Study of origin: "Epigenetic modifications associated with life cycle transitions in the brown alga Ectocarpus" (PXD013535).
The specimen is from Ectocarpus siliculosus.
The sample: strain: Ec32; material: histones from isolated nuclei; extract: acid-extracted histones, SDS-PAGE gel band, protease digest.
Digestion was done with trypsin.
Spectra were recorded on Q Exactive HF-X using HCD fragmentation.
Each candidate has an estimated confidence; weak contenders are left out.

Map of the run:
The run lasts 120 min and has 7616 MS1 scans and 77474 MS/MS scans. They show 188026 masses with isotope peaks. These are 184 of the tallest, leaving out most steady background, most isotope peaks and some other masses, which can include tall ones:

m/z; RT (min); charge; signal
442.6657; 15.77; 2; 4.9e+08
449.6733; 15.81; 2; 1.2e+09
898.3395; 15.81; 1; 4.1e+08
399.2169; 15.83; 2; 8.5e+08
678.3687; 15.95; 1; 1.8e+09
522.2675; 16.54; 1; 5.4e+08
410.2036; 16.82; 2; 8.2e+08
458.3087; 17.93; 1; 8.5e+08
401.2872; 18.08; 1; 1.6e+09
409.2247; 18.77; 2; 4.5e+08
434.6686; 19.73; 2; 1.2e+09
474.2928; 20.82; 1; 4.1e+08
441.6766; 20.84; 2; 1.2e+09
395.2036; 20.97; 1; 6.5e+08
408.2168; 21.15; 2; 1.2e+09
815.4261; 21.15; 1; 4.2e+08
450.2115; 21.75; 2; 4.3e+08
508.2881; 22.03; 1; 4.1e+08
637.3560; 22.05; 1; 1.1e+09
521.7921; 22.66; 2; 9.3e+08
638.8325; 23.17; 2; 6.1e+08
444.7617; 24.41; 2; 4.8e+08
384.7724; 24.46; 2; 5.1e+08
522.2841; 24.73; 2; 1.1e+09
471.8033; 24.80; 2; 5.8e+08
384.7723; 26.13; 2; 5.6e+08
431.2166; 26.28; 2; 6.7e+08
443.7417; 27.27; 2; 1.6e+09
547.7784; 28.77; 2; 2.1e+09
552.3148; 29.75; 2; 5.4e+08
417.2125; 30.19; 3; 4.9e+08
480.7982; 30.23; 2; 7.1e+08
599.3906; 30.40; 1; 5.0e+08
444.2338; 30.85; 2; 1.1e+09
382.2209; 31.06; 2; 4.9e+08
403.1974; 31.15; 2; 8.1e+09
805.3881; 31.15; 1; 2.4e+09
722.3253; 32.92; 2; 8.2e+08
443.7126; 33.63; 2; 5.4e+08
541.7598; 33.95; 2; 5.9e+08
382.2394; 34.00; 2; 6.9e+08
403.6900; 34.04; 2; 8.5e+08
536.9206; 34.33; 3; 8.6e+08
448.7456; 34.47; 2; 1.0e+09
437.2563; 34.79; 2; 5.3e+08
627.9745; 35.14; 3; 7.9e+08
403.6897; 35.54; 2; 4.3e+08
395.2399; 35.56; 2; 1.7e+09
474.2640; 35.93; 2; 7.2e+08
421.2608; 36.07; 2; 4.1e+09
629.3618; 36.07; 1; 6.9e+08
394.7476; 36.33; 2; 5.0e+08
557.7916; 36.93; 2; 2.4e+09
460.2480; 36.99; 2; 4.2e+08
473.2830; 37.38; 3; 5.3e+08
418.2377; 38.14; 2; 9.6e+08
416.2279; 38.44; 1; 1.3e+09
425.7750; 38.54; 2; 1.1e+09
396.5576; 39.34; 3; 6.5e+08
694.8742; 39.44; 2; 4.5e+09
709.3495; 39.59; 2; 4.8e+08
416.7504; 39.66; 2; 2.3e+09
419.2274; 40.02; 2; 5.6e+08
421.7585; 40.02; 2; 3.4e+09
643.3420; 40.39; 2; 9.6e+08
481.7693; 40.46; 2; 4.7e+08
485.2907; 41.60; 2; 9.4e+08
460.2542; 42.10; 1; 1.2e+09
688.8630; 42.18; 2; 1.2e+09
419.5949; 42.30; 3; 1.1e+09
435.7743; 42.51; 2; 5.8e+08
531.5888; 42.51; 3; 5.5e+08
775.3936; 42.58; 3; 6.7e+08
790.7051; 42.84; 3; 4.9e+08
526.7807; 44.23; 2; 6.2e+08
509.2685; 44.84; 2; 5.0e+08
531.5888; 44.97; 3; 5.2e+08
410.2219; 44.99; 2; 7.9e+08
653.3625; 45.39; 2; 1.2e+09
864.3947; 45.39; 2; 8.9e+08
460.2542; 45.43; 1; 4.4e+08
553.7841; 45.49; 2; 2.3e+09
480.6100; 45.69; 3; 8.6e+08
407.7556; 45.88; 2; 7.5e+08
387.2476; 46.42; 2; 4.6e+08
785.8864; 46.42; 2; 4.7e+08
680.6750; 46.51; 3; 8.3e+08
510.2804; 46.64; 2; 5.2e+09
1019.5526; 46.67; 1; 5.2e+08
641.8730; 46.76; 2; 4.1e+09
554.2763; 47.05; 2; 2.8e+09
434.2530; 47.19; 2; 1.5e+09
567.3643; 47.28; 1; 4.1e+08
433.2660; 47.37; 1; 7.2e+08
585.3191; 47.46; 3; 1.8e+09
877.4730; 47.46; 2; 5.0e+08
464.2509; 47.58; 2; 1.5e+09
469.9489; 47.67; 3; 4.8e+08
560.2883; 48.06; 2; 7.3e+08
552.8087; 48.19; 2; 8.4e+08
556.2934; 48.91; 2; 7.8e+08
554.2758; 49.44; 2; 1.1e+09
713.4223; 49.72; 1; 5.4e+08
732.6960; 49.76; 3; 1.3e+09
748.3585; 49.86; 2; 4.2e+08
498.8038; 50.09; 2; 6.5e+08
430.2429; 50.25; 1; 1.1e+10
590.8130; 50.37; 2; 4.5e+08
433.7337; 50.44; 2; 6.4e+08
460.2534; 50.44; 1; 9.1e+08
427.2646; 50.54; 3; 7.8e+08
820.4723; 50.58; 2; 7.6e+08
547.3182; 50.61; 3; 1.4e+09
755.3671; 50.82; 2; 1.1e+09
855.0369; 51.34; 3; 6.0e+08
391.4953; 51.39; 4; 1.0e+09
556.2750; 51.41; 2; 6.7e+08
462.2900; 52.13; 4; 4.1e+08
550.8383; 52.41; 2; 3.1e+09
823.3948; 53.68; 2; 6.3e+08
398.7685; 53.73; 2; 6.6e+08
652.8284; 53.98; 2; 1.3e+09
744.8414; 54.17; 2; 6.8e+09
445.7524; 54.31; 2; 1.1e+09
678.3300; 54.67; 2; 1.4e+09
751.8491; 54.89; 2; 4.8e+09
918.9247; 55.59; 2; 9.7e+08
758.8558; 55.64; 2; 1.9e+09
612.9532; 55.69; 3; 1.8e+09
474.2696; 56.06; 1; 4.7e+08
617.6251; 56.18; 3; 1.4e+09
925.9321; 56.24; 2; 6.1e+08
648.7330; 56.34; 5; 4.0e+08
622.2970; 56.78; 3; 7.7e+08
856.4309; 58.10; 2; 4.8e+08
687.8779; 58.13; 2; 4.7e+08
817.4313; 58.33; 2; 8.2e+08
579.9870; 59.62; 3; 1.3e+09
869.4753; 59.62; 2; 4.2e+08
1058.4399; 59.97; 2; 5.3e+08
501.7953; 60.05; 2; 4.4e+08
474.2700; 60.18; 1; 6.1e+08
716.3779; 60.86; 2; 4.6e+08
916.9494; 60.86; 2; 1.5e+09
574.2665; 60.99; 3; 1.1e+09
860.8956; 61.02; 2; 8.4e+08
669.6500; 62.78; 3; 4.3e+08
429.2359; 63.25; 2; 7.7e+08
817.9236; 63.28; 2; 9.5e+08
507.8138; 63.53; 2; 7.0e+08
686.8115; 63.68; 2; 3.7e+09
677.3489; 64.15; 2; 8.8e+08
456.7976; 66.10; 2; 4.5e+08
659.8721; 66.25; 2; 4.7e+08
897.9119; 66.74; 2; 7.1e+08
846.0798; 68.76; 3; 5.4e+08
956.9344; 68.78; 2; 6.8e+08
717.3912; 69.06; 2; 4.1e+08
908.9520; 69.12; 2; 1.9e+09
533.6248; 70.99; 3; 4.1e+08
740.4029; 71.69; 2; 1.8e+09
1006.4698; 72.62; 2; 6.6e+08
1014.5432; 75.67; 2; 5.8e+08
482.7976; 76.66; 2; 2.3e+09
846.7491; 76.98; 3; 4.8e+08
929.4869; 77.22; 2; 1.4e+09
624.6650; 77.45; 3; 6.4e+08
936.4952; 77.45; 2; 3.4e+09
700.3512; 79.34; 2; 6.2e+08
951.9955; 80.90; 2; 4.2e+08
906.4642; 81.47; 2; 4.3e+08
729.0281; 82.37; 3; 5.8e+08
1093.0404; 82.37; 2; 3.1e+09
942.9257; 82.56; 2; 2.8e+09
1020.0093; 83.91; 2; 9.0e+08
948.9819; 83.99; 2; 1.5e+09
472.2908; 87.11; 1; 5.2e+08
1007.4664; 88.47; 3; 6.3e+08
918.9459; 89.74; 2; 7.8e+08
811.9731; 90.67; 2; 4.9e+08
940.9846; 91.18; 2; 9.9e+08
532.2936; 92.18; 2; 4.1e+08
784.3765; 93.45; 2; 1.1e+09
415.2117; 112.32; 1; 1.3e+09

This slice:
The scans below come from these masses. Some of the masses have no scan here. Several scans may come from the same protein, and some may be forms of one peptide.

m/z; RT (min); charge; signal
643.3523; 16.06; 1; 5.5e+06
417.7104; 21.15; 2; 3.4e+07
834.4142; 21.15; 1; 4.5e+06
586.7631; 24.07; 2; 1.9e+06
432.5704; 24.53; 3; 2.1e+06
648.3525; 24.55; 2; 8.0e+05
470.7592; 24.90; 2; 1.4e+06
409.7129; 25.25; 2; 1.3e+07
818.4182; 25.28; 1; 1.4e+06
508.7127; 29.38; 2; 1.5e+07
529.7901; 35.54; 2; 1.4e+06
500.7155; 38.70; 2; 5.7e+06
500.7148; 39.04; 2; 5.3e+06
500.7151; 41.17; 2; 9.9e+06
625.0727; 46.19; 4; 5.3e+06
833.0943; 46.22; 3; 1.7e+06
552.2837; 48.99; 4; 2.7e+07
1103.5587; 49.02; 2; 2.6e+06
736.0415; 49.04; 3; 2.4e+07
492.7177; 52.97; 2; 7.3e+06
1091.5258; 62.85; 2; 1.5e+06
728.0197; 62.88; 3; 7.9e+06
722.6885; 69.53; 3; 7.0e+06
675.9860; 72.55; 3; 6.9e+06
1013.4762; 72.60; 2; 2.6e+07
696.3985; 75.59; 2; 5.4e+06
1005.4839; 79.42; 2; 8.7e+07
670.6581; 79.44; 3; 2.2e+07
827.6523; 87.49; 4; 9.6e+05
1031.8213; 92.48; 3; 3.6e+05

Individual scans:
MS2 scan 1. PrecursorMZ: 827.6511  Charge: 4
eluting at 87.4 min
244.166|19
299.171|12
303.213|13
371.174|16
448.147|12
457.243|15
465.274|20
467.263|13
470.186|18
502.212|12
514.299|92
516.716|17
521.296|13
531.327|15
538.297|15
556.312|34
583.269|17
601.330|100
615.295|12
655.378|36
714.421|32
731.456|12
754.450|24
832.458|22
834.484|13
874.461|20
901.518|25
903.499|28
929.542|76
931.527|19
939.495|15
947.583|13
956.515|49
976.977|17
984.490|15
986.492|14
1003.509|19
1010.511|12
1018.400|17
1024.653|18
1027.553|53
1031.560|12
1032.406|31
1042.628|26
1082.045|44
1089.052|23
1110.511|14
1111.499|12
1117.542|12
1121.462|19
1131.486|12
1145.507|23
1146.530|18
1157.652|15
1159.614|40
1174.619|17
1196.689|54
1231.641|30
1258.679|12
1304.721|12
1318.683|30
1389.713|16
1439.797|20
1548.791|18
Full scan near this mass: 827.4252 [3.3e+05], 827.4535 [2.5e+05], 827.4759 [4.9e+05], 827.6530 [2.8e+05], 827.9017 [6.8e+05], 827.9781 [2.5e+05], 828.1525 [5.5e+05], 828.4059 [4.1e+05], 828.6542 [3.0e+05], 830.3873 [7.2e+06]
Match: M(+15.99)DNAKPC(+71.04)GGAIPLC(+57.02)MIDEFDLPTSIIDRK - outside chance, 35%
Explained peaks: internal GGAI at 299.171, y2 at 303.213, internal PLC(+57.02) at 371.174, b4 at 448.147, y8(2+) at 465.274, internal PLC(+57.02)M at 502.212, y4-NH3 at 514.299, b10(2+) at 516.716, y4 at 531.327, internal PLC(+57.02)MI at 615.295, y6-NH3 at 714.421, y8 at 929.542, y16(2+) at 976.977, y9 at 1042.628, y18(2+) at 1082.045, b11 at 1145.507, y10 at 1157.652, y11 at 1304.721, y13 at 1548.791

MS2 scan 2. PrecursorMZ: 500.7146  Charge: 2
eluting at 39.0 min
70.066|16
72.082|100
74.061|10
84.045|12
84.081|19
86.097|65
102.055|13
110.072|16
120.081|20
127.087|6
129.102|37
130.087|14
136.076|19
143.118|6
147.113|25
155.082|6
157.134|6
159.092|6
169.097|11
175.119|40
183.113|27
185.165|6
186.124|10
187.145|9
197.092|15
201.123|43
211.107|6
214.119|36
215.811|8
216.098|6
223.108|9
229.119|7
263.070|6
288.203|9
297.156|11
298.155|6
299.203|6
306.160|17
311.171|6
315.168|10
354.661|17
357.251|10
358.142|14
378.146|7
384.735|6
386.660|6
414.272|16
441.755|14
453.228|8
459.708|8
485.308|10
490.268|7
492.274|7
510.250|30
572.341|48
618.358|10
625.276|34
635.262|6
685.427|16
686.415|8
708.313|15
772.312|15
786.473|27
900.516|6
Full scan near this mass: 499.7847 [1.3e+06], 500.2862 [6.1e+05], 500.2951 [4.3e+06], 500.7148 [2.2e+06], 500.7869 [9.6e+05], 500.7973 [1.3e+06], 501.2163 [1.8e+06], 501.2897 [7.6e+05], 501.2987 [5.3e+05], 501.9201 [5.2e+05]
Match: EVM(+15.99)DGFMR - secure, 99%
Explained peaks: immonium V at 72.082, immonium E-H2O at 84.045, a1 at 102.055, immonium F at 120.081, y1 at 175.119, a2 at 201.123, b2-H2O at 211.107, b2 at 229.119, y2 at 306.160, y6-CH4SO(2+) at 354.661, b3-H2O at 358.142, y6-NH3(2+) at 378.146, y6(2+) at 386.660, y3 at 453.228, y4 at 510.250, y5 at 625.276, y6-CH4SO at 708.313, y6 at 772.312
Apparently also in the isolation window: VNTISAGPLK [z=2] - y1 at 147.113, b2 at 214.119, b3 at 315.168, y3 at 357.251, y4 at 414.272, y5 at 485.308, y6 at 572.341, y7 at 685.427, y8 at 786.473, y9 at 900.516

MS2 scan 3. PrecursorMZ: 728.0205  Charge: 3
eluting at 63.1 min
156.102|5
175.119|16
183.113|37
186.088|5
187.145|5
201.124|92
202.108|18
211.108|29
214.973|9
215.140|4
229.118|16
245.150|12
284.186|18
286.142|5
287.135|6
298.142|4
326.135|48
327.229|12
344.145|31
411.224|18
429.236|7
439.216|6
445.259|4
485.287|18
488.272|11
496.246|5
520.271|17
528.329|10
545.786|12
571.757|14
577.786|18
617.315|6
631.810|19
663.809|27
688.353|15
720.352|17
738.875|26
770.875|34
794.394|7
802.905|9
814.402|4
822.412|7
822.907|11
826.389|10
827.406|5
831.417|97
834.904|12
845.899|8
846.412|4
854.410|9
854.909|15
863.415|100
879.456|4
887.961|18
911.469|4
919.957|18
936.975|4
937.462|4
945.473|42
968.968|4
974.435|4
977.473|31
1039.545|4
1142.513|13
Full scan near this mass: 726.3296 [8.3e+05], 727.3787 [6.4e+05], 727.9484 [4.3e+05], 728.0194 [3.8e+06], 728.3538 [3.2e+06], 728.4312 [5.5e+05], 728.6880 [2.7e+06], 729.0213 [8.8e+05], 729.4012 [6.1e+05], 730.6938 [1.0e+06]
Match: EVDIGQTLGDDEYIGM(+15.99)VRR - secure, 99%
Explained peaks: y1 at 175.119, internal GQ at 186.088, internal TL-CO at 187.145, a2 at 201.124, b2-H2O at 211.108, internal TL at 215.140, b2 at 229.118, internal DIG at 286.142, internal GQT at 287.135, b3-H2O at 326.135, b3 at 344.145, b4-H2O at 439.216, y8-CH4SO(2+) at 488.272, b5-H2O at 496.246, y8(2+) at 520.271, y9-CH4SO(2+) at 545.786, y9(2+) at 577.786, y5-NH3 at 617.315, y11-CH4SO(2+) at 631.810, y11(2+) at 663.809, y12-CH4SO(2+) at 688.353, y12(2+) at 720.352, y13-CH4SO(2+) at 738.875, y13(2+) at 770.875, y14-CH4SO(2+) at 802.905, y14-NH3(2+) at 826.389, y15-CH4SO(2+) at 831.417, y14(2+) at 834.904, y15-H2O(2+) at 854.410, y15-NH3(2+) at 854.909, y15(2+) at 863.415, y16-CH4SO(2+) at 887.961, y16(2+) at 919.957, y17-CH4SO(2+) at 945.473, y17(2+) at 977.473, y8 at 1039.545

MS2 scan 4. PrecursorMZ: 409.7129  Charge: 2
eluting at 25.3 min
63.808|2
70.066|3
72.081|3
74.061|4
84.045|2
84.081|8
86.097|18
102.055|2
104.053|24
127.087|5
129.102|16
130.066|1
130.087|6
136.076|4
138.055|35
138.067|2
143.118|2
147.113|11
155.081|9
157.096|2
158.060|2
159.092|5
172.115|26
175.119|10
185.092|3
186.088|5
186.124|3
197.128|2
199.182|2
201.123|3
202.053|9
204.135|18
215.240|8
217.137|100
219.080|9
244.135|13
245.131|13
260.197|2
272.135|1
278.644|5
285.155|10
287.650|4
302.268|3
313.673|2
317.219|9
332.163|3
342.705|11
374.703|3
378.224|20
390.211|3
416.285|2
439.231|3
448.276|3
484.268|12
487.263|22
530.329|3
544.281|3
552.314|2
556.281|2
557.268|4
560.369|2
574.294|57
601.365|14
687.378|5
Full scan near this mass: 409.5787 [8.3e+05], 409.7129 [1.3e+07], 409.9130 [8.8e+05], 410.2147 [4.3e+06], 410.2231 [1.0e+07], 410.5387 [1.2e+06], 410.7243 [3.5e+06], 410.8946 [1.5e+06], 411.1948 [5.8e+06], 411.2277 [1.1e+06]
Match: MISPTNR - secure, 99%
Explained peaks: immonium P at 70.066, immonium T at 74.061, immonium L/I at 86.097, immonium M at 104.053, internal SP-CO at 157.096, y1 at 175.119, internal SP at 185.092, internal IS at 201.123, a2 at 217.137, y4(2+) at 244.135, b2 at 245.131, y2-NH3 at 272.135, y5-H2O(2+) at 278.644, y5(2+) at 287.650, b3 at 332.163, y3 at 390.211, y4 at 487.263, y5-H2O at 556.281, y5-NH3 at 557.268, y5 at 574.294, y6 at 687.378

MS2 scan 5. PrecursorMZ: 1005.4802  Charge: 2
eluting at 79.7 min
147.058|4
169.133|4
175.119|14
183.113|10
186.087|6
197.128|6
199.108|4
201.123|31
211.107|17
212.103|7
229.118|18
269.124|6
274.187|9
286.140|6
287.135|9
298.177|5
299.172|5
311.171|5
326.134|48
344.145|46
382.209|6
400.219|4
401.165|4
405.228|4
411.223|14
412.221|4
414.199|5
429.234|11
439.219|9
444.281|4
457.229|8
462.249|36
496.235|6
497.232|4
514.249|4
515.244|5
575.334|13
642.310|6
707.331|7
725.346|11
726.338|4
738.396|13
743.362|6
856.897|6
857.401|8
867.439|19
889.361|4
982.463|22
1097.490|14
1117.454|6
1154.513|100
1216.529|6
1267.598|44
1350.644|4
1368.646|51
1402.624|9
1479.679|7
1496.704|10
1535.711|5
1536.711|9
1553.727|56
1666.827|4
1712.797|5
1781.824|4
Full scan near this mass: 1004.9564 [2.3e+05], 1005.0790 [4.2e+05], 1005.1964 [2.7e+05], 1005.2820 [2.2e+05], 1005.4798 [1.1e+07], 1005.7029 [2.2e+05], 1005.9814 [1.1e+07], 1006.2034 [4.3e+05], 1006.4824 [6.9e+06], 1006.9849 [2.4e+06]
Against scan 3, this peptide measures about 172.09 Da lighter. Shared peaks include that scan's b2, b3 and y1. Moved by the same mass: scan 3's y8 to 867.439 (y7 here).
Match: EVDIGQTLGDDEYIGMVR - secure, 99%
Explained peaks: y1 at 175.119, internal GQ at 186.087, a2 at 201.123, b2-H2O at 211.107, b2 at 229.118, internal GQT-H2O at 269.124, y2 at 274.187, internal DIG at 286.140, internal GQT at 287.135, internal IGQ at 299.172, b3-H2O at 326.134, b3 at 344.145, internal IGQT at 400.219, internal LGDD at 401.165, y3 at 405.228, internal DIGQ at 414.199, a4 at 429.234, b4-H2O at 439.219, b4 at 457.229, y4 at 462.249, b5-H2O at 496.235, b5 at 514.249, y5 at 575.334, b6 at 642.310, b7-H2O at 725.346, y6 at 738.396, b7 at 743.362, y7 at 867.439, y8 at 982.463, y9 at 1097.490, y10 at 1154.513, y11 at 1267.598, y12-H2O at 1350.644, y12 at 1368.646, y13-NH3 at 1479.679, y13 at 1496.704, y14-H2O at 1535.711, y14-NH3 at 1536.711, y14 at 1553.727, y16 at 1781.824

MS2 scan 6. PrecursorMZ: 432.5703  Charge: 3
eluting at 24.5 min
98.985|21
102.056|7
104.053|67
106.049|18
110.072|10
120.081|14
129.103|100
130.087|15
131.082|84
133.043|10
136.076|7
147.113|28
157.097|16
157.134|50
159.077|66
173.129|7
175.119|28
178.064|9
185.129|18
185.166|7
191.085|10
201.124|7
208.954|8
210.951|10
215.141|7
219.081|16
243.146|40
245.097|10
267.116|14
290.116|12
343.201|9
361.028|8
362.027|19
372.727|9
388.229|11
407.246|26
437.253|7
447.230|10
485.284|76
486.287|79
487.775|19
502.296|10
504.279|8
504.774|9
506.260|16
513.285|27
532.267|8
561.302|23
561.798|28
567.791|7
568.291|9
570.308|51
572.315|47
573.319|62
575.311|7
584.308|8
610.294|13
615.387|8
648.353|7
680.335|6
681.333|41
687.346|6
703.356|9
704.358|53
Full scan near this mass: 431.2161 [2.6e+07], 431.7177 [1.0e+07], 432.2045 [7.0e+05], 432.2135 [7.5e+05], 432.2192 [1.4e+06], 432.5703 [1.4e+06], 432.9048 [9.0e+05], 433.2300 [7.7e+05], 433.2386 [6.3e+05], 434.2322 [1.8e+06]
Match: GVNPDRRPWAK - probable, 90%
Explained peaks: a2 at 129.103, y1-NH3 at 130.087, y1 at 147.113, b2 at 157.097, y2-NH3 at 201.124, a3 at 243.146, y6(2+) at 407.246, y8-H2O(2+) at 504.279, y8-NH3(2+) at 504.774, y8(2+) at 513.285, y9-H2O(2+) at 561.302, y9-NH3(2+) at 561.798, y9(2+) at 570.308, precursor(2+) at 648.353

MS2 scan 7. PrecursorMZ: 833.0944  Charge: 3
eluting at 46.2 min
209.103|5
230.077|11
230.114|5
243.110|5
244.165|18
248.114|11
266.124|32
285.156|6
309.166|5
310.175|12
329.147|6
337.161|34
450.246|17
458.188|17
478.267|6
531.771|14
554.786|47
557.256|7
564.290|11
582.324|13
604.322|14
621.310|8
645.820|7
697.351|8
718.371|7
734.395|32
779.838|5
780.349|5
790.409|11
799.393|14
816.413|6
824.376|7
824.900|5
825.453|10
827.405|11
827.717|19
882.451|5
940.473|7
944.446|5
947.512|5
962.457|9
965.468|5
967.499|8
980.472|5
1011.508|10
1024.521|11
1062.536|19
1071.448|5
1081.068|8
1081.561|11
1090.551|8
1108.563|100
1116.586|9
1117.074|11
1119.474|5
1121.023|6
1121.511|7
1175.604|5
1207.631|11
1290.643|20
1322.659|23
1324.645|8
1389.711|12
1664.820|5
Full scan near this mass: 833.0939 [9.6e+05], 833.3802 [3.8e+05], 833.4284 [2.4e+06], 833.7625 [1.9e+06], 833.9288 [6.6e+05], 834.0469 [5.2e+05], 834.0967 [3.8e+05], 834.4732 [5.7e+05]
Match: GAHAINGLVNDIDVPADKDSGKYK - secure, 99%
Explained peaks: internal AH at 209.103, internal ND at 230.077, b3-H2O at 248.114, b3 at 266.124, internal ING at 285.156, a4 at 309.166, y2 at 310.175, internal VND at 329.147, b4 at 337.161, b5 at 450.246, internal NDID at 458.188, y4-NH3 at 478.267, b11(2+) at 531.771, y10(2+) at 554.786, b6 at 564.290, y5 at 582.324, y11(2+) at 604.322, b7 at 621.310, b13(2+) at 645.820, y6 at 697.351, y13(2+) at 718.371, b8 at 734.395, y22(3+) at 790.409, y7 at 825.453, y16(2+) at 882.451, y8 at 940.473, b10 at 947.512, y18(2+) at 967.499, y9 at 1011.508, y19(2+) at 1024.521, b11 at 1062.536, y20(2+) at 1081.068, y20(2+) 13C at 1081.561, y10-H2O at 1090.551, y10 at 1108.563, y21(2+) at 1116.586, b12 at 1175.604, y11 at 1207.631, b13 at 1290.643, y12 at 1322.659, b14 at 1389.711, y15 at 1664.820

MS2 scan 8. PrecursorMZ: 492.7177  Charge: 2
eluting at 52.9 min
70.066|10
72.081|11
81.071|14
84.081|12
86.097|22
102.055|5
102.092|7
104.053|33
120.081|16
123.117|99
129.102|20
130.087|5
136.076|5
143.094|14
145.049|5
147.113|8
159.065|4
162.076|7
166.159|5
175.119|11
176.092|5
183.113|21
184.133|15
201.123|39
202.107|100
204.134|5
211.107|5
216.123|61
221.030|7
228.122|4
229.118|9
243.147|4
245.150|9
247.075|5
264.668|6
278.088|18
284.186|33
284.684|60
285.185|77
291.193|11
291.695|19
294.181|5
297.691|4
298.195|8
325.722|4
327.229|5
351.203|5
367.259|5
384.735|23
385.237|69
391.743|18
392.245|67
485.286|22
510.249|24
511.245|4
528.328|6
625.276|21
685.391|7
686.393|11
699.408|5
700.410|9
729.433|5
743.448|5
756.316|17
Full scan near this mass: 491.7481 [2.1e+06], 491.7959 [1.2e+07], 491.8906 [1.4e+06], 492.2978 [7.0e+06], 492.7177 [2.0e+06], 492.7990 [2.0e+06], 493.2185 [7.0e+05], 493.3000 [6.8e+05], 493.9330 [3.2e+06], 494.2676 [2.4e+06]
Relative to scan 2, the neutral mass is about 15.99 Da lighter. Shared peaks include scan 2's b2, y1, y4 and y5. Shifted by that mass: that scan's y6 to 756.316.
Match: EVMDGFMR - secure, 98%
Explained peaks: immonium V at 72.081, a1 at 102.055, immonium M at 104.053, immonium F at 120.081, y1 at 175.119, a2 at 201.123, b2-H2O at 211.107, b2 at 229.118, y4 at 510.249, y5 at 625.276, y6 at 756.316

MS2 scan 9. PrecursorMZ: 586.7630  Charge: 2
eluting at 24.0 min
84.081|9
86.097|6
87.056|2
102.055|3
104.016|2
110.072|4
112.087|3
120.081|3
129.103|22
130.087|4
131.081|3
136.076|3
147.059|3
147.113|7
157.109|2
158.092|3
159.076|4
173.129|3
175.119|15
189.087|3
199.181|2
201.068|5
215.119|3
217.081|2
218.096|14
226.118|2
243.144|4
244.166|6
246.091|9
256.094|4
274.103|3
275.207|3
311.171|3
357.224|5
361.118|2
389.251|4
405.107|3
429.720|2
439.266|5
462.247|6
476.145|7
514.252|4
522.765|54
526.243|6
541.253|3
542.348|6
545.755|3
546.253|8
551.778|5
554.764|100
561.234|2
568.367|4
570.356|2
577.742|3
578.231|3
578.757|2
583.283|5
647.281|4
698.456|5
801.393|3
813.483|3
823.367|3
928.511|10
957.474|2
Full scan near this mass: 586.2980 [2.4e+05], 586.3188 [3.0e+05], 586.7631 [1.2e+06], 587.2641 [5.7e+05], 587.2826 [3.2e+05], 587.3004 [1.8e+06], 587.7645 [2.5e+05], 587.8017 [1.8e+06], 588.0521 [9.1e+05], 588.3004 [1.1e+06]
Match: REVM(+15.99)DGFM(+15.99)R - outside chance, 25%
Explained peaks: immonium E at 102.055, immonium R-NH3 at 112.087, immonium F at 120.081, y1-H2O at 157.109, y1-NH3 at 158.092, y1 at 175.119, a3 at 357.224, y4-CH4SO at 462.247, b4-H2O at 514.252, y4 at 526.243, precursor-CH4SO(2+) at 554.764, b5-CH4SO at 583.283, b5 at 647.281

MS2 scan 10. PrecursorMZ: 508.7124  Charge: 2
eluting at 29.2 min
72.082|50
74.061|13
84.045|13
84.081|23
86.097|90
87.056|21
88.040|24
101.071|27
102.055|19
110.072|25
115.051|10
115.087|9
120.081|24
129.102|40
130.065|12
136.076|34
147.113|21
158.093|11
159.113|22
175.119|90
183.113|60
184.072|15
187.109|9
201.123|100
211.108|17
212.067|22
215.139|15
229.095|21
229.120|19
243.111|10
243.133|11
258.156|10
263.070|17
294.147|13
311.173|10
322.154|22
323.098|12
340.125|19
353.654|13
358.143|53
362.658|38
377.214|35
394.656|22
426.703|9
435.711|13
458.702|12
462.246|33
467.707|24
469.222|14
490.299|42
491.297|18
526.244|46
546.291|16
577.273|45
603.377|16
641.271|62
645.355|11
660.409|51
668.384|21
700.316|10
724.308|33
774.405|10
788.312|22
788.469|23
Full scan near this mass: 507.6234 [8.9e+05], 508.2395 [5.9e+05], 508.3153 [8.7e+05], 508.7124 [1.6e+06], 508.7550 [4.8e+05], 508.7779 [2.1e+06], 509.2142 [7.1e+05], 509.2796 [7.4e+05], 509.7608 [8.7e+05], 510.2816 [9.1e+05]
Relative to scan 2, this peptide measures about 16.00 Da heavier. The peaks in common include that scan's b2 and y1. Shifted by that mass: that scan's y2 to 322.154, y3 to 469.222, y4 to 526.244, y5 to 641.271, y6 to 788.312.
Match: EVM(+15.99)DGFM(+15.99)R - secure, 99%
Explained peaks: immonium V at 72.082, immonium E-H2O at 84.045, immonium D at 88.040, a1 at 102.055, immonium F at 120.081, y1-NH3 at 158.093, y1 at 175.119, a2 at 201.123, b2-H2O at 211.108, b2 at 229.120, y2-CH4SO at 258.156, y2 at 322.154, b3-H2O at 358.143, y6-CH4SO(2+) at 362.658, y6(2+) at 394.656, y4-CH4SO at 462.246, y3 at 469.222, y4 at 526.244, y5-CH4SO at 577.273, y5 at 641.271, y6-CH4SO at 724.308, y6 at 788.312

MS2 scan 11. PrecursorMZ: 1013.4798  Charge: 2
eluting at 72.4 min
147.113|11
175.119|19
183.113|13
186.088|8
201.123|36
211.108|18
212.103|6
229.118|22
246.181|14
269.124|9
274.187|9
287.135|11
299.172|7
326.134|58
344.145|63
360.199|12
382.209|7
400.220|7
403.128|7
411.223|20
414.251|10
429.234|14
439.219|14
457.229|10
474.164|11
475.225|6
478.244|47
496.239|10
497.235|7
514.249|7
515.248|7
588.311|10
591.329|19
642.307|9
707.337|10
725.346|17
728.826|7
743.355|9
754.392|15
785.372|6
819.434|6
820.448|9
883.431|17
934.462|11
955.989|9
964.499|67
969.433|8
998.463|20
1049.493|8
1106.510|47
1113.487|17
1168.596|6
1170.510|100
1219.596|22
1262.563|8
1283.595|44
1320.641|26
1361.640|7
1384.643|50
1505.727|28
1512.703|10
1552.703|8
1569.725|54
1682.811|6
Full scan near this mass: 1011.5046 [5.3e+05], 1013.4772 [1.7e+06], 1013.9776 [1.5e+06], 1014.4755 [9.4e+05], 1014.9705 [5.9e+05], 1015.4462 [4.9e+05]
Compared with scan 5, this peptide measures about 16.00 Da heavier. Recurring here: that scan's b2, b3, b4, b5, b6, b7, y1 and y2. Shifted by that mass: that scan's y4 to 478.244, y5 to 591.329, y6 to 754.392, y7 to 883.431, y8 to 998.463.
Match: EVDIGQTLGDDEYIGM(+15.99)VR - secure, 99%
Explained peaks: y1 at 175.119, internal GQ at 186.088, a2 at 201.123, b2-H2O at 211.108, b2 at 229.118, internal GQT-H2O at 269.124, y2 at 274.187, internal GQT at 287.135, internal IGQ at 299.172, b3-H2O at 326.134, b3 at 344.145, internal IGQT at 400.220, a4 at 429.234, b4-H2O at 439.219, b4 at 457.229, y4 at 478.244, b5-H2O at 496.239, b5 at 514.249, y5 at 591.329, b6 at 642.307, b7-H2O at 725.346, b7 at 743.355, y6 at 754.392, y7-CH4SO at 819.434, y7 at 883.431, y8-CH4SO at 934.462, y8 at 998.463, y9-CH4SO at 1049.493, y10-CH4SO at 1106.510, y9 at 1113.487, y10 at 1170.510, y11-CH4SO at 1219.596, y11 at 1283.595, y12-CH4SO at 1320.641, y12 at 1384.643, y14-CH4SO at 1505.727, y13 at 1512.703, y14-NH3 at 1552.703, y14 at 1569.725, y15 at 1682.811

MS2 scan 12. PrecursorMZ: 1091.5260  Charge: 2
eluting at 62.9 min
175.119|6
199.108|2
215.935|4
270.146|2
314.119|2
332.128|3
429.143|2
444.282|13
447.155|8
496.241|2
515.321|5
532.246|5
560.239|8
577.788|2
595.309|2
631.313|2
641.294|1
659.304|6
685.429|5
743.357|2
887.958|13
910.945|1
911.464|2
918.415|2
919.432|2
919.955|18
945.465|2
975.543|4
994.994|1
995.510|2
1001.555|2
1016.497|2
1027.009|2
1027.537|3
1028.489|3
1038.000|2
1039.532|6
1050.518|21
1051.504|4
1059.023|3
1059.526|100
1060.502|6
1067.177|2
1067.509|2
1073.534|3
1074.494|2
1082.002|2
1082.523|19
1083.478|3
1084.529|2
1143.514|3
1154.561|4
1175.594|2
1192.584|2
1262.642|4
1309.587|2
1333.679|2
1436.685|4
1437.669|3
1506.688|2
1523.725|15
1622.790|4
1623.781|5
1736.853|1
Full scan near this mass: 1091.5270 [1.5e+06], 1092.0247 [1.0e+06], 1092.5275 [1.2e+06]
Same neutral mass as scan 3, in a different charge state and at about the same time. The peaks in common include scan 3's y1, y8, y9(2+) and y16(2+).
Match: EVDIGQTLGDDEYIGM(+15.99)VRR - probable, 90%
Explained peaks: y1 at 175.119, b5-H2O at 496.241, y9(2+) at 577.788, b7 at 743.357, y16-CH4SO(2+) at 887.958, y16-H2O(2+) at 910.945, y16(2+) at 919.955, y8-CH4SO at 975.543, y18(2+) at 1027.009, b10 at 1028.489, y8 at 1039.532, precursor-CH4SO(2+) at 1059.526, precursor-H2O(2+) at 1082.523, b11 at 1143.514, y9 at 1154.561, y11-NH3 at 1309.587, y13-NH3 at 1523.725

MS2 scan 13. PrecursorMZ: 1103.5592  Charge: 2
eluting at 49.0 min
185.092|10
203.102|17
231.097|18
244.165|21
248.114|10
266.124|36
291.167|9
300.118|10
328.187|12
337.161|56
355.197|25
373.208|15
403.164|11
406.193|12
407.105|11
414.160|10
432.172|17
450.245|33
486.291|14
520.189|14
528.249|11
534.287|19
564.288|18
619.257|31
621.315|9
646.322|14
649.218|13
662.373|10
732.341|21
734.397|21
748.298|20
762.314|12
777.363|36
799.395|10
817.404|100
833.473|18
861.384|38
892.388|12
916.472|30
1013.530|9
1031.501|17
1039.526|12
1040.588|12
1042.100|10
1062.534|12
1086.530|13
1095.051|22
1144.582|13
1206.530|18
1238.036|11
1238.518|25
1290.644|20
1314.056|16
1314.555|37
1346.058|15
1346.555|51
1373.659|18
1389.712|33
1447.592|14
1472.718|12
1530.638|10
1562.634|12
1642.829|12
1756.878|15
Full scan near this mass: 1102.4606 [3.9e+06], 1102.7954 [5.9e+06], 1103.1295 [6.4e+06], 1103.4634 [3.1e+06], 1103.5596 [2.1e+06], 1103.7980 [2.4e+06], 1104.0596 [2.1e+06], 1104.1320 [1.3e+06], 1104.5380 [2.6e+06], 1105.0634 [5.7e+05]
Relative to scan 7, this peptide measures about 291.16 Da lighter. Recurring here: that scan's b4, b5, b6, b7, b8, b11, b13 and b14. Moved by the same mass: that scan's y5 to 291.167 (y3 here), y6 to 406.193 (y4 here), y7 to 534.287 (y5 here), y10 to 817.404 (y8 here), y11 to 916.472 (y9 here).
Match: GAHAINGLVNDIDVPADKDSGK - secure, 99%
Explained peaks: b3-H2O at 248.114, b3 at 266.124, y3 at 291.167, internal IDV at 328.187, b4 at 337.161, y4 at 406.193, b5 at 450.245, y5 at 534.287, b6 at 564.288, b7 at 621.315, b8 at 734.397, y8-H2O at 799.395, y8 at 817.404, y9 at 916.472, y10 at 1031.501, y20(2+) at 1039.526, b11 at 1062.534, precursor-NH3(2+) at 1095.051, y11 at 1144.582, b13 at 1290.644, y13 at 1373.659, b14 at 1389.712, y14 at 1472.718, y16 at 1642.829, y17 at 1756.878

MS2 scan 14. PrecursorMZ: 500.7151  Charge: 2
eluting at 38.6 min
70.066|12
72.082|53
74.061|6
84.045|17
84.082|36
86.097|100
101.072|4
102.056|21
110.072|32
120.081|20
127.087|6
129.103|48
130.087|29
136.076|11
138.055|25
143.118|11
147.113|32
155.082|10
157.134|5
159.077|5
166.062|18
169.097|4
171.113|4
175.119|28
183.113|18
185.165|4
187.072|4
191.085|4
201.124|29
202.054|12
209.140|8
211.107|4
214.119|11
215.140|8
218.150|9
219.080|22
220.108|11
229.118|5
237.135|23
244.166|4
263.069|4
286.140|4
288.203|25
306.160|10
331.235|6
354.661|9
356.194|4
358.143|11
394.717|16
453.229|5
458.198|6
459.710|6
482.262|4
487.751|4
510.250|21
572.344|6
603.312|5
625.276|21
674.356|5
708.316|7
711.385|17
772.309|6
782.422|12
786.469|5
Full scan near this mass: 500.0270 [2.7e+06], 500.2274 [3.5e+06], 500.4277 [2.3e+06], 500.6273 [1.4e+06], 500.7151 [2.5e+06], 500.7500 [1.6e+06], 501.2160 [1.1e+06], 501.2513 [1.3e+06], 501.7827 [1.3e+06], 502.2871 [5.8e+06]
The same precursor as scan 2 and at about the same time. Shared peaks include scan 2's b2, y1, y2, y3, y4, y5 and y6.
Match: EVM(+15.99)DGFMR - secure, 99%
Explained peaks: immonium V at 72.082, immonium E-H2O at 84.045, a1 at 102.056, immonium F at 120.081, y1 at 175.119, a2 at 201.124, b2-H2O at 211.107, b2 at 229.118, y2 at 306.160, b3-H2O at 358.143, y3 at 453.229, y4 at 510.250, y5 at 625.276, y6-CH4SO at 708.316, y6 at 772.309

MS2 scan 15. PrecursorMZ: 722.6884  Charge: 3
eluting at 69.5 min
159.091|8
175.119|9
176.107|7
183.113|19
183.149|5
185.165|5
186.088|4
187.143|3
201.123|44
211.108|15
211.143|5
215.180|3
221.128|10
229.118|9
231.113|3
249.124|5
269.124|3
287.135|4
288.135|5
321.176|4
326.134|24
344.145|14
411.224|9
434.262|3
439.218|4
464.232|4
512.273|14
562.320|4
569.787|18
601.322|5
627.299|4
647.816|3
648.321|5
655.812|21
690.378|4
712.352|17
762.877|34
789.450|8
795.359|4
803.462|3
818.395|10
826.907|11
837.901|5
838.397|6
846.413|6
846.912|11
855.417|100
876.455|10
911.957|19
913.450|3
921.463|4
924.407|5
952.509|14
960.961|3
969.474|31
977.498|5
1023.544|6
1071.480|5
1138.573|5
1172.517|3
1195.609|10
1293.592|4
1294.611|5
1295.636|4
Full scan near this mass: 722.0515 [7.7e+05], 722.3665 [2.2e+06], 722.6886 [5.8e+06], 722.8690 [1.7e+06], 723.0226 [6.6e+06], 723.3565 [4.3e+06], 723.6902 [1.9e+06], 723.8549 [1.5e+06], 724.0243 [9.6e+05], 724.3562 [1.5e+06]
Against scan 12, this peptide measures about 15.99 Da lighter. The peaks in common include scan 12's y1. Shifted by that mass, divided by the ion's charge: scan 12's y8 to 1023.544, y9 to 1138.573, y9(2+) to 569.787, y16(2+) to 911.957.
Match: EVDIGQTLGDDEYIGMVRR - secure, 99%
Explained peaks: y1 at 175.119, internal GQ at 186.088, a2 at 201.123, b2-H2O at 211.108, b2 at 229.118, internal GQT-H2O at 269.124, internal GQT at 287.135, b3-H2O at 326.134, b3 at 344.145, b4-H2O at 439.218, y8(2+) at 512.273, y9(2+) at 569.787, y5-NH3 at 601.322, y10(2+) at 627.299, y11(2+) at 655.812, y12(2+) at 712.352, y13(2+) at 762.877, y14-NH3(2+) at 818.395, y14(2+) at 826.907, y15-H2O(2+) at 846.413, y15-H2O(2+) 13C at 846.912, y15(2+) at 855.417, y16(2+) at 911.957, y17-NH3(2+) at 960.961, y17(2+) at 969.474, y8 at 1023.544, y9 at 1138.573, y11-NH3 at 1293.592
Apparently also in the isolation window: FTGWYNIQLSSK [z=2] - b2 at 249.124, y3 at 321.176, y4 at 434.262, y5 at 562.320, y7 at 789.450, y8 at 952.509, y10 at 1195.609

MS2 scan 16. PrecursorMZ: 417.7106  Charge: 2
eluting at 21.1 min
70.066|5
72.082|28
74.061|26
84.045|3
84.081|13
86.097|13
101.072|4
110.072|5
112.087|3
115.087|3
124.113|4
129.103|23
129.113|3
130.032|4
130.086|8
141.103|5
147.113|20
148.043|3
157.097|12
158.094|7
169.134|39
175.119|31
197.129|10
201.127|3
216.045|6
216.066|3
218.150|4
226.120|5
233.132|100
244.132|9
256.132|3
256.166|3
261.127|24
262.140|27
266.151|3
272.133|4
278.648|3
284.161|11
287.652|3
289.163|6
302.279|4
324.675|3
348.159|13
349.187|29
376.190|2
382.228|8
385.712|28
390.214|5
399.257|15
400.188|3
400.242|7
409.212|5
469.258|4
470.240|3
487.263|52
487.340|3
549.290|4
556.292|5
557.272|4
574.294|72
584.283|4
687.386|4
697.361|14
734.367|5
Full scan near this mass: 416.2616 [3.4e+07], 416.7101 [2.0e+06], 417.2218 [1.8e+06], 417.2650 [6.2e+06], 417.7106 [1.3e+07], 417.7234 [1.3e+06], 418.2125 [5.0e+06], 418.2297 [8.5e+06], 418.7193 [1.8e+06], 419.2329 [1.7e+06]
Against scan 4, the neutral mass is about 16.00 Da heavier. Shared peaks include that scan's y1, y3, y4, y4(2+), y5, y5(2+) and y6. Shifted by that mass: that scan's b2 to 261.127, b3 to 348.159.
Match: M(+15.99)ISPTNR - secure, 99%
Explained peaks: immonium P at 70.066, immonium T at 74.061, immonium L/I at 86.097, immonium R-NH3 at 112.087, immonium R at 129.113, y1-NH3 at 158.094, y1 at 175.119, b2-CH4SO at 197.129, a2 at 233.132, y4(2+) at 244.132, b2 at 261.127, y2-NH3 at 272.133, y5-H2O(2+) at 278.648, b3-CH4SO at 284.161, y5(2+) at 287.652, y2 at 289.163, b3 at 348.159, precursor-CH4SO(2+) at 385.712, y3 at 390.214, y4-H2O at 469.258, y4-NH3 at 470.240, y4 at 487.263, y5-H2O at 556.292, y5-NH3 at 557.272, y5 at 574.294, y6 at 687.386

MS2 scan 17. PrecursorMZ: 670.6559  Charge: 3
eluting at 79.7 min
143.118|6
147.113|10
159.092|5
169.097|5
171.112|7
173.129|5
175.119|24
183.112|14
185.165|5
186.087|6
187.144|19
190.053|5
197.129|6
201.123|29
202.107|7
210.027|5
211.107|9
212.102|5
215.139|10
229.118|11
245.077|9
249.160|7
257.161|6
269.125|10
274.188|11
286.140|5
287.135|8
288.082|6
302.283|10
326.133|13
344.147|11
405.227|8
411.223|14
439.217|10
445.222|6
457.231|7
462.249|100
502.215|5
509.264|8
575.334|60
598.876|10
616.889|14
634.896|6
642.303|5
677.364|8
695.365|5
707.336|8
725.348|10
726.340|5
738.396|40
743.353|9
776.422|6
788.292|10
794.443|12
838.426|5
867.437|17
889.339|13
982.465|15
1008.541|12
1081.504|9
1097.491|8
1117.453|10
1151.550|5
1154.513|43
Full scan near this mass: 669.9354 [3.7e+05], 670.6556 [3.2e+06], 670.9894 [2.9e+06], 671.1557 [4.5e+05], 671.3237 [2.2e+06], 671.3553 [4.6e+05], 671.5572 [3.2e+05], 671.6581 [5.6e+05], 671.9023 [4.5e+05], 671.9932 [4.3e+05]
Same neutral mass as scan 5, at another charge and at about the same time. Recurring here: that scan's y3, y4, y5, y6, y7, y8, y9 and y10.
Match: EVDIGQTLGDDEYIGMVR - secure, 99%
Explained peaks: internal IG-CO at 143.118, internal IG at 171.112, y1 at 175.119, internal GQ at 186.087, internal TL-CO at 187.144, internal TL-H2O at 197.129, a2 at 201.123, b2-H2O at 211.107, internal TL at 215.139, b2 at 229.118, internal DE at 245.077, y2-NH3 at 257.161, internal GQT-H2O at 269.125, y2 at 274.188, internal DIG at 286.140, internal GQT at 287.135, internal GDD at 288.082, b3-H2O at 326.133, b3 at 344.147, y3 at 405.227, b4-H2O at 439.217, y4-NH3 at 445.222, b4 at 457.231, y4 at 462.249, y5 at 575.334, b6 at 642.303, b7-H2O at 725.348, y6 at 738.396, b7 at 743.353, b8-H2O at 838.426, y7 at 867.437, y8 at 982.465, y9 at 1097.491, y10 at 1154.513

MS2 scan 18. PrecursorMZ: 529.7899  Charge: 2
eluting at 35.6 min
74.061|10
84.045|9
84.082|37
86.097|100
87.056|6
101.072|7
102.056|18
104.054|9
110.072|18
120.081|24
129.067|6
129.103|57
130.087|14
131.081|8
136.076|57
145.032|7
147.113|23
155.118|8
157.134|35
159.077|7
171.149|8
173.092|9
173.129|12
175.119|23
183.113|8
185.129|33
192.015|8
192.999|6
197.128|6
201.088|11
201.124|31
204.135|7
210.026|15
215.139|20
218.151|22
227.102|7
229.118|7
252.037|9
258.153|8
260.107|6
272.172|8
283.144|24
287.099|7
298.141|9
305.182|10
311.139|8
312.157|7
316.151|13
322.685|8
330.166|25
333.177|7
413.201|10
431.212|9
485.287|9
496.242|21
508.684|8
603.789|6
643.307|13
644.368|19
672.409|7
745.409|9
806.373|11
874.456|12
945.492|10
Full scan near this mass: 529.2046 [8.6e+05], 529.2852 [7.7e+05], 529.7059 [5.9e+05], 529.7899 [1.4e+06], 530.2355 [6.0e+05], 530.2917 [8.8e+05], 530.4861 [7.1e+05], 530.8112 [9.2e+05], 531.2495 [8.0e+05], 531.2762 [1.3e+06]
Match: IAETPEITGK - secure, 99%
Explained peaks: immonium T at 74.061, immonium E-H2O at 84.045, immonium K-NH3 at 84.082, immonium L/I at 86.097, immonium E at 102.056, y1-H2O at 129.103, y1-NH3 at 130.087, y1 at 147.113, a2 at 157.134, b2 at 185.129, y2 at 204.135, y3 at 305.182, y6(2+) at 322.685, y6 at 644.368, y7 at 745.409, y8 at 874.456, y9 at 945.492

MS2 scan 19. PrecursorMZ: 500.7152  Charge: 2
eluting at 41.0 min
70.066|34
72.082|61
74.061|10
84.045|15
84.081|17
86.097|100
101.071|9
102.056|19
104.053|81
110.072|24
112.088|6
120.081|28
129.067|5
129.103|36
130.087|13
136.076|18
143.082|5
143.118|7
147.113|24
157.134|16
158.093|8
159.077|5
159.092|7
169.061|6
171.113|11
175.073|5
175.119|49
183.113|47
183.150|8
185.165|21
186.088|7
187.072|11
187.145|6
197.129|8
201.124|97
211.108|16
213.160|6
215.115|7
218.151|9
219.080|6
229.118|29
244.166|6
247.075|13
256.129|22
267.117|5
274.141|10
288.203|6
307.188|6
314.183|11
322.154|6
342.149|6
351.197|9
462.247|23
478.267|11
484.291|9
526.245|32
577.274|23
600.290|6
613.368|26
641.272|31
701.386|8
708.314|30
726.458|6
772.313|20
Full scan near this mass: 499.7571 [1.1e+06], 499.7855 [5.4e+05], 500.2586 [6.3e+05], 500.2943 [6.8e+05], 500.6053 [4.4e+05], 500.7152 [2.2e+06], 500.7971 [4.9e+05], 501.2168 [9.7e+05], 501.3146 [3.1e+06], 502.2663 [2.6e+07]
The same precursor as scan 14, but 2 min later. A modification may sit on another residue here, which would move the fragments between the two sites. Recurring here: that scan's b2, y1 and y6.
Match: EVMDGFM(+15.99)R - secure, 99%
Explained peaks: immonium V at 72.082, immonium E-H2O at 84.045, a1 at 102.056, immonium M at 104.053, immonium R-NH3 at 112.088, immonium F at 120.081, y1-NH3 at 158.093, y1 at 175.119, a2 at 201.124, b2-H2O at 211.108, b2 at 229.118, y2 at 322.154, b3-H2O at 342.149, y4-CH4SO at 462.247, y4 at 526.245, y5-CH4SO at 577.274, y5 at 641.272, y6-CH4SO at 708.314, y6 at 772.313

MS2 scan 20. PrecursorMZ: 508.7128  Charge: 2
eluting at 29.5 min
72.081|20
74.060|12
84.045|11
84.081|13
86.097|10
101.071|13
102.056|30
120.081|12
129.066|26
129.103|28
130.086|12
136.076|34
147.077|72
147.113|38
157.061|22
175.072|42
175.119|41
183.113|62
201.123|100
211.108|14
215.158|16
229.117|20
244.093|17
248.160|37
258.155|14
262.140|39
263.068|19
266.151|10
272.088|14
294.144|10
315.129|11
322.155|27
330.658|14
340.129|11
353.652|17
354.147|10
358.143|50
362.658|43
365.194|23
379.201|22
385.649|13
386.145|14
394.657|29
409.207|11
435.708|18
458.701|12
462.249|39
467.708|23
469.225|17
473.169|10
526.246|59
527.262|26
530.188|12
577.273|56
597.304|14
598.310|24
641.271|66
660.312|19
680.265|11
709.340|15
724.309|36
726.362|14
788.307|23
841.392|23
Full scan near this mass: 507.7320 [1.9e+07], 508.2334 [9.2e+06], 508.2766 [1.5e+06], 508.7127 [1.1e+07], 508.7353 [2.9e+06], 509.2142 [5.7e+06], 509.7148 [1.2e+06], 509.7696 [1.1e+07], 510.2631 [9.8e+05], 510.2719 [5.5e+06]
The same precursor as scan 10 and at about the same time. Shared peaks include scan 10's b2, y1, y2, y3, y4, y5, y6 and y6(2+).
Match: EVM(+15.99)DGFM(+15.99)R - secure, 99%
Explained peaks: immonium V at 72.081, immonium E-H2O at 84.045, a1 at 102.056, immonium F at 120.081, y1 at 175.119, a2 at 201.123, b2-H2O at 211.108, b2 at 229.117, y2-CH4SO at 258.155, y2 at 322.155, b3-H2O at 358.143, y6-CH4SO(2+) at 362.658, y6-H2O(2+) at 385.649, y6-NH3(2+) at 386.145, y6(2+) at 394.657, y4-CH4SO at 462.249, y3 at 469.225, b4-H2O at 473.169, y4 at 526.246, b5-H2O at 530.188, y5-CH4SO at 577.273, y5 at 641.271, y6-CH4SO at 724.309, y6 at 788.307

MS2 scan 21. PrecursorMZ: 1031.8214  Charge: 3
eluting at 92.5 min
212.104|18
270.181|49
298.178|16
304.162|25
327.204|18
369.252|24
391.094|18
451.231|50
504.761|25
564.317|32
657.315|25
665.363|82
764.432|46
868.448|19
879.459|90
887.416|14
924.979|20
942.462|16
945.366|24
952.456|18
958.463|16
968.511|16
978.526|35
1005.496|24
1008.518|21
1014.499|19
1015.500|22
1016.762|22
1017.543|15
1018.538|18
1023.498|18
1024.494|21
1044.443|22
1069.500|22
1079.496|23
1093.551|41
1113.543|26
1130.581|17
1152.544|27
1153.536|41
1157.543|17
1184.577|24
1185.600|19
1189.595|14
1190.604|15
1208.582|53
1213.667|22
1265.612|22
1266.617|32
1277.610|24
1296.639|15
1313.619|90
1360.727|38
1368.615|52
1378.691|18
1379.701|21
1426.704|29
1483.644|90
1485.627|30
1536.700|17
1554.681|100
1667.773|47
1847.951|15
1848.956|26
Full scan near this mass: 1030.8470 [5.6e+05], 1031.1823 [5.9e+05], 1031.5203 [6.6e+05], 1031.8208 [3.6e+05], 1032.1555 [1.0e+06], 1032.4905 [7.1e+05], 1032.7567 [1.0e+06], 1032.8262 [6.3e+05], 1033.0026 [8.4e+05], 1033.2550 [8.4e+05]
Match: VAVVGGGPSGSC(+71.04)AAEILADC(+57.02)DDVDVTLFER - favoured, 70%
Explained peaks: internal GGP at 212.104, b3 at 270.181, y2 at 304.162, internal AVVG at 327.204, b4 at 369.252, internal DC(+57.02)D at 391.094, y3 at 451.231, y4 at 564.317, y5 at 665.363, y6 at 764.432, b11 at 868.448, y7 at 879.459, y8 at 978.526, b12-H2O at 1024.494, y9 at 1093.551, b13 at 1113.543, b14 at 1184.577, y10 at 1208.582, b15 at 1313.619, y11 at 1368.615, b16 at 1426.704, y12 at 1483.644, y13 at 1554.681, y14 at 1667.773

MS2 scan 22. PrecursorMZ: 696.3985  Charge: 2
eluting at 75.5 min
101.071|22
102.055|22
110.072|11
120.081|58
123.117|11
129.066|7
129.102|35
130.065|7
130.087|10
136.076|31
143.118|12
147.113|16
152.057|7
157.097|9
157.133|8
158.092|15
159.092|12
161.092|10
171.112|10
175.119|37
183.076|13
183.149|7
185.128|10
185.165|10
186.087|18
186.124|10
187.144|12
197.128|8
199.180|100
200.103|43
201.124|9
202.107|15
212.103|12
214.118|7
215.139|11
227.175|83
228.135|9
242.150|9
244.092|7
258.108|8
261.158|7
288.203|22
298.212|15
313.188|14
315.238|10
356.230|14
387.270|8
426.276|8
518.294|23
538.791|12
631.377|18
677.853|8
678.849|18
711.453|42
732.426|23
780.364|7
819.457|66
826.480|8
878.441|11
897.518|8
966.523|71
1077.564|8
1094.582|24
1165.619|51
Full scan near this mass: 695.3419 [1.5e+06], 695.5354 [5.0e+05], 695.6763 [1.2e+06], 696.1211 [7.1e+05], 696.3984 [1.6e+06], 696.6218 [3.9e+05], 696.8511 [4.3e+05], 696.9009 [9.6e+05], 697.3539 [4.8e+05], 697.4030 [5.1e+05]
Match: LLAQFSTLTELR - secure, 99%
Explained peaks: immonium Q at 101.071, immonium E at 102.055, immonium F at 120.081, internal LA-CO at 157.133, y1-NH3 at 158.092, y1 at 175.119, internal LA at 185.128, internal TL-CO at 187.144, internal TL-H2O at 197.128, a2 at 199.180, internal AQ at 200.103, internal TL at 215.139, b2 at 227.175, y2 at 288.203, b3 at 298.212, internal LAQ at 313.188, b4 at 426.276, y4 at 518.294, y9-H2O(2+) at 538.791, y5 at 631.377, y6 at 732.426, y7 at 819.457, y8 at 966.523, y9-NH3 at 1077.564, y9 at 1094.582, y10 at 1165.619

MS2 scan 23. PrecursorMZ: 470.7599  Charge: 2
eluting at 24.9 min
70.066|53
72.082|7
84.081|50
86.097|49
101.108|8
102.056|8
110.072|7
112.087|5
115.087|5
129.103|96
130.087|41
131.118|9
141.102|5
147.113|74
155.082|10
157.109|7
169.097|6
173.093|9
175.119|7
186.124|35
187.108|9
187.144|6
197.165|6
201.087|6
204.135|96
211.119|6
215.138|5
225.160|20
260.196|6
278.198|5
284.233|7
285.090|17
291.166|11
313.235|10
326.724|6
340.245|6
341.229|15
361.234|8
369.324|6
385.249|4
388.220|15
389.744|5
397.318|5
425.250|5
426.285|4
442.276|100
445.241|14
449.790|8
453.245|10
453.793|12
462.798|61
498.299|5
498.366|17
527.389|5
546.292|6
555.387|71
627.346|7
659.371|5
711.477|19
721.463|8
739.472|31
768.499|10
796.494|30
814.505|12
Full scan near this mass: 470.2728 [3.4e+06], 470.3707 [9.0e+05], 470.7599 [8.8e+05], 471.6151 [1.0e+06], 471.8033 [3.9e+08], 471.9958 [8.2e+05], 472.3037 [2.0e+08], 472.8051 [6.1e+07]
Match: EALETHIK - favoured, 65%
Explained peaks: immonium K-NH3 at 84.081, immonium L/I at 86.097, immonium K at 101.108, a1 at 102.056, immonium H at 110.072, y1-H2O at 129.103, y1-NH3 at 130.087, y1 at 147.113, a2 at 173.093, b2 at 201.087, y2 at 260.196, y4 at 498.299, y5 at 627.346

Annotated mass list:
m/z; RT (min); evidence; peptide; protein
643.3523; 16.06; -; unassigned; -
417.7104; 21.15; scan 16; M(+15.99)ISPTNR; GGR
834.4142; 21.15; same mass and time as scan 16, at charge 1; M(+15.99)ISPTNR; GGR
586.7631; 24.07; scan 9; REVM(+15.99)DGFM(+15.99)R (only a guess); GGR, if the peptide is right
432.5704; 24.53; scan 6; GVNPDRRPWAK; Bulb-type lectin domain-containing protein (D7FI44)
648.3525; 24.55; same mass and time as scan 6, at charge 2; GVNPDRRPWAK; Bulb-type lectin domain-containing protein (D7FI44)
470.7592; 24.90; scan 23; EALETHIK (uncertain); Bulb-type lectin domain-containing protein (D7FI44), if the peptide is right
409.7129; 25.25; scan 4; MISPTNR; GGR
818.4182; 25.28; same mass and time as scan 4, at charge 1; MISPTNR; GGR
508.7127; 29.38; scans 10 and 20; EVM(+15.99)DGFM(+15.99)R; GGR
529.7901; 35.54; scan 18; IAETPEITGK; Bulb-type lectin domain-containing protein (D7FI44)
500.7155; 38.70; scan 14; EVM(+15.99)DGFMR; GGR
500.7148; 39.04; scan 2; EVM(+15.99)DGFMR; GGR
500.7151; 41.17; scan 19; EVMDGFM(+15.99)R; GGR
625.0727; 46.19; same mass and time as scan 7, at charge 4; GAHAINGLVNDIDVPADKDSGKYK; GGR
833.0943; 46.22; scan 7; GAHAINGLVNDIDVPADKDSGKYK; GGR
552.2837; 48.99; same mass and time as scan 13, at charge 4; GAHAINGLVNDIDVPADKDSGK; GGR
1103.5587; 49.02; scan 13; GAHAINGLVNDIDVPADKDSGK; GGR
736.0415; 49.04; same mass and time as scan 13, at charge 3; GAHAINGLVNDIDVPADKDSGK; GGR
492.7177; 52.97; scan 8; EVMDGFMR; GGR
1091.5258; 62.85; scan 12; EVDIGQTLGDDEYIGM(+15.99)VRR; GGR
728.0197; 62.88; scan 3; EVDIGQTLGDDEYIGM(+15.99)VRR; GGR
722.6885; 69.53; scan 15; EVDIGQTLGDDEYIGMVRR; GGR
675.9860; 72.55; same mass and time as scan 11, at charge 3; EVDIGQTLGDDEYIGM(+15.99)VR; GGR
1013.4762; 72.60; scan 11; EVDIGQTLGDDEYIGM(+15.99)VR; GGR
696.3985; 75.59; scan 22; LLAQFSTLTELR; Bulb-type lectin domain-containing protein (D7FI44)
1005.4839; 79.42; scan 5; EVDIGQTLGDDEYIGMVR; GGR
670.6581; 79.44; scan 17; EVDIGQTLGDDEYIGMVR; GGR
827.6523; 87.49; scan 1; M(+15.99)DNAKPC(+71.04)GGAIPLC(+57.02)MIDEFDLPTSIIDRK (only a guess); GGR, if the peptide is right
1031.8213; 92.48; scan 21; VAVVGGGPSGSC(+71.04)AAEILADC(+57.02)DDVDVTLFER (uncertain); GGR, if the peptide is right

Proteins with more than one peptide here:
- Scans 2, 3, 4, 5, 7, 8, 10, 11, 12, 13, 14, 15, 16, 17, 19 and 20: 6 peptides of Geranylgeranyl diphosphate reductase, chloroplastic (GGR, D7FRX5). These scans cover residues 120-153 and 160-183 of its 474 residues. Scans 1, 9 and 21 may belong here too.
- Scans 6, 18 and 22: 3 peptides of Bulb-type lectin domain-containing protein (Esi_0117_0045, D7FI44). These scans cover residues 30-40, 42-53 and 647-656 of its 831 residues. Scan 23 may belong here too.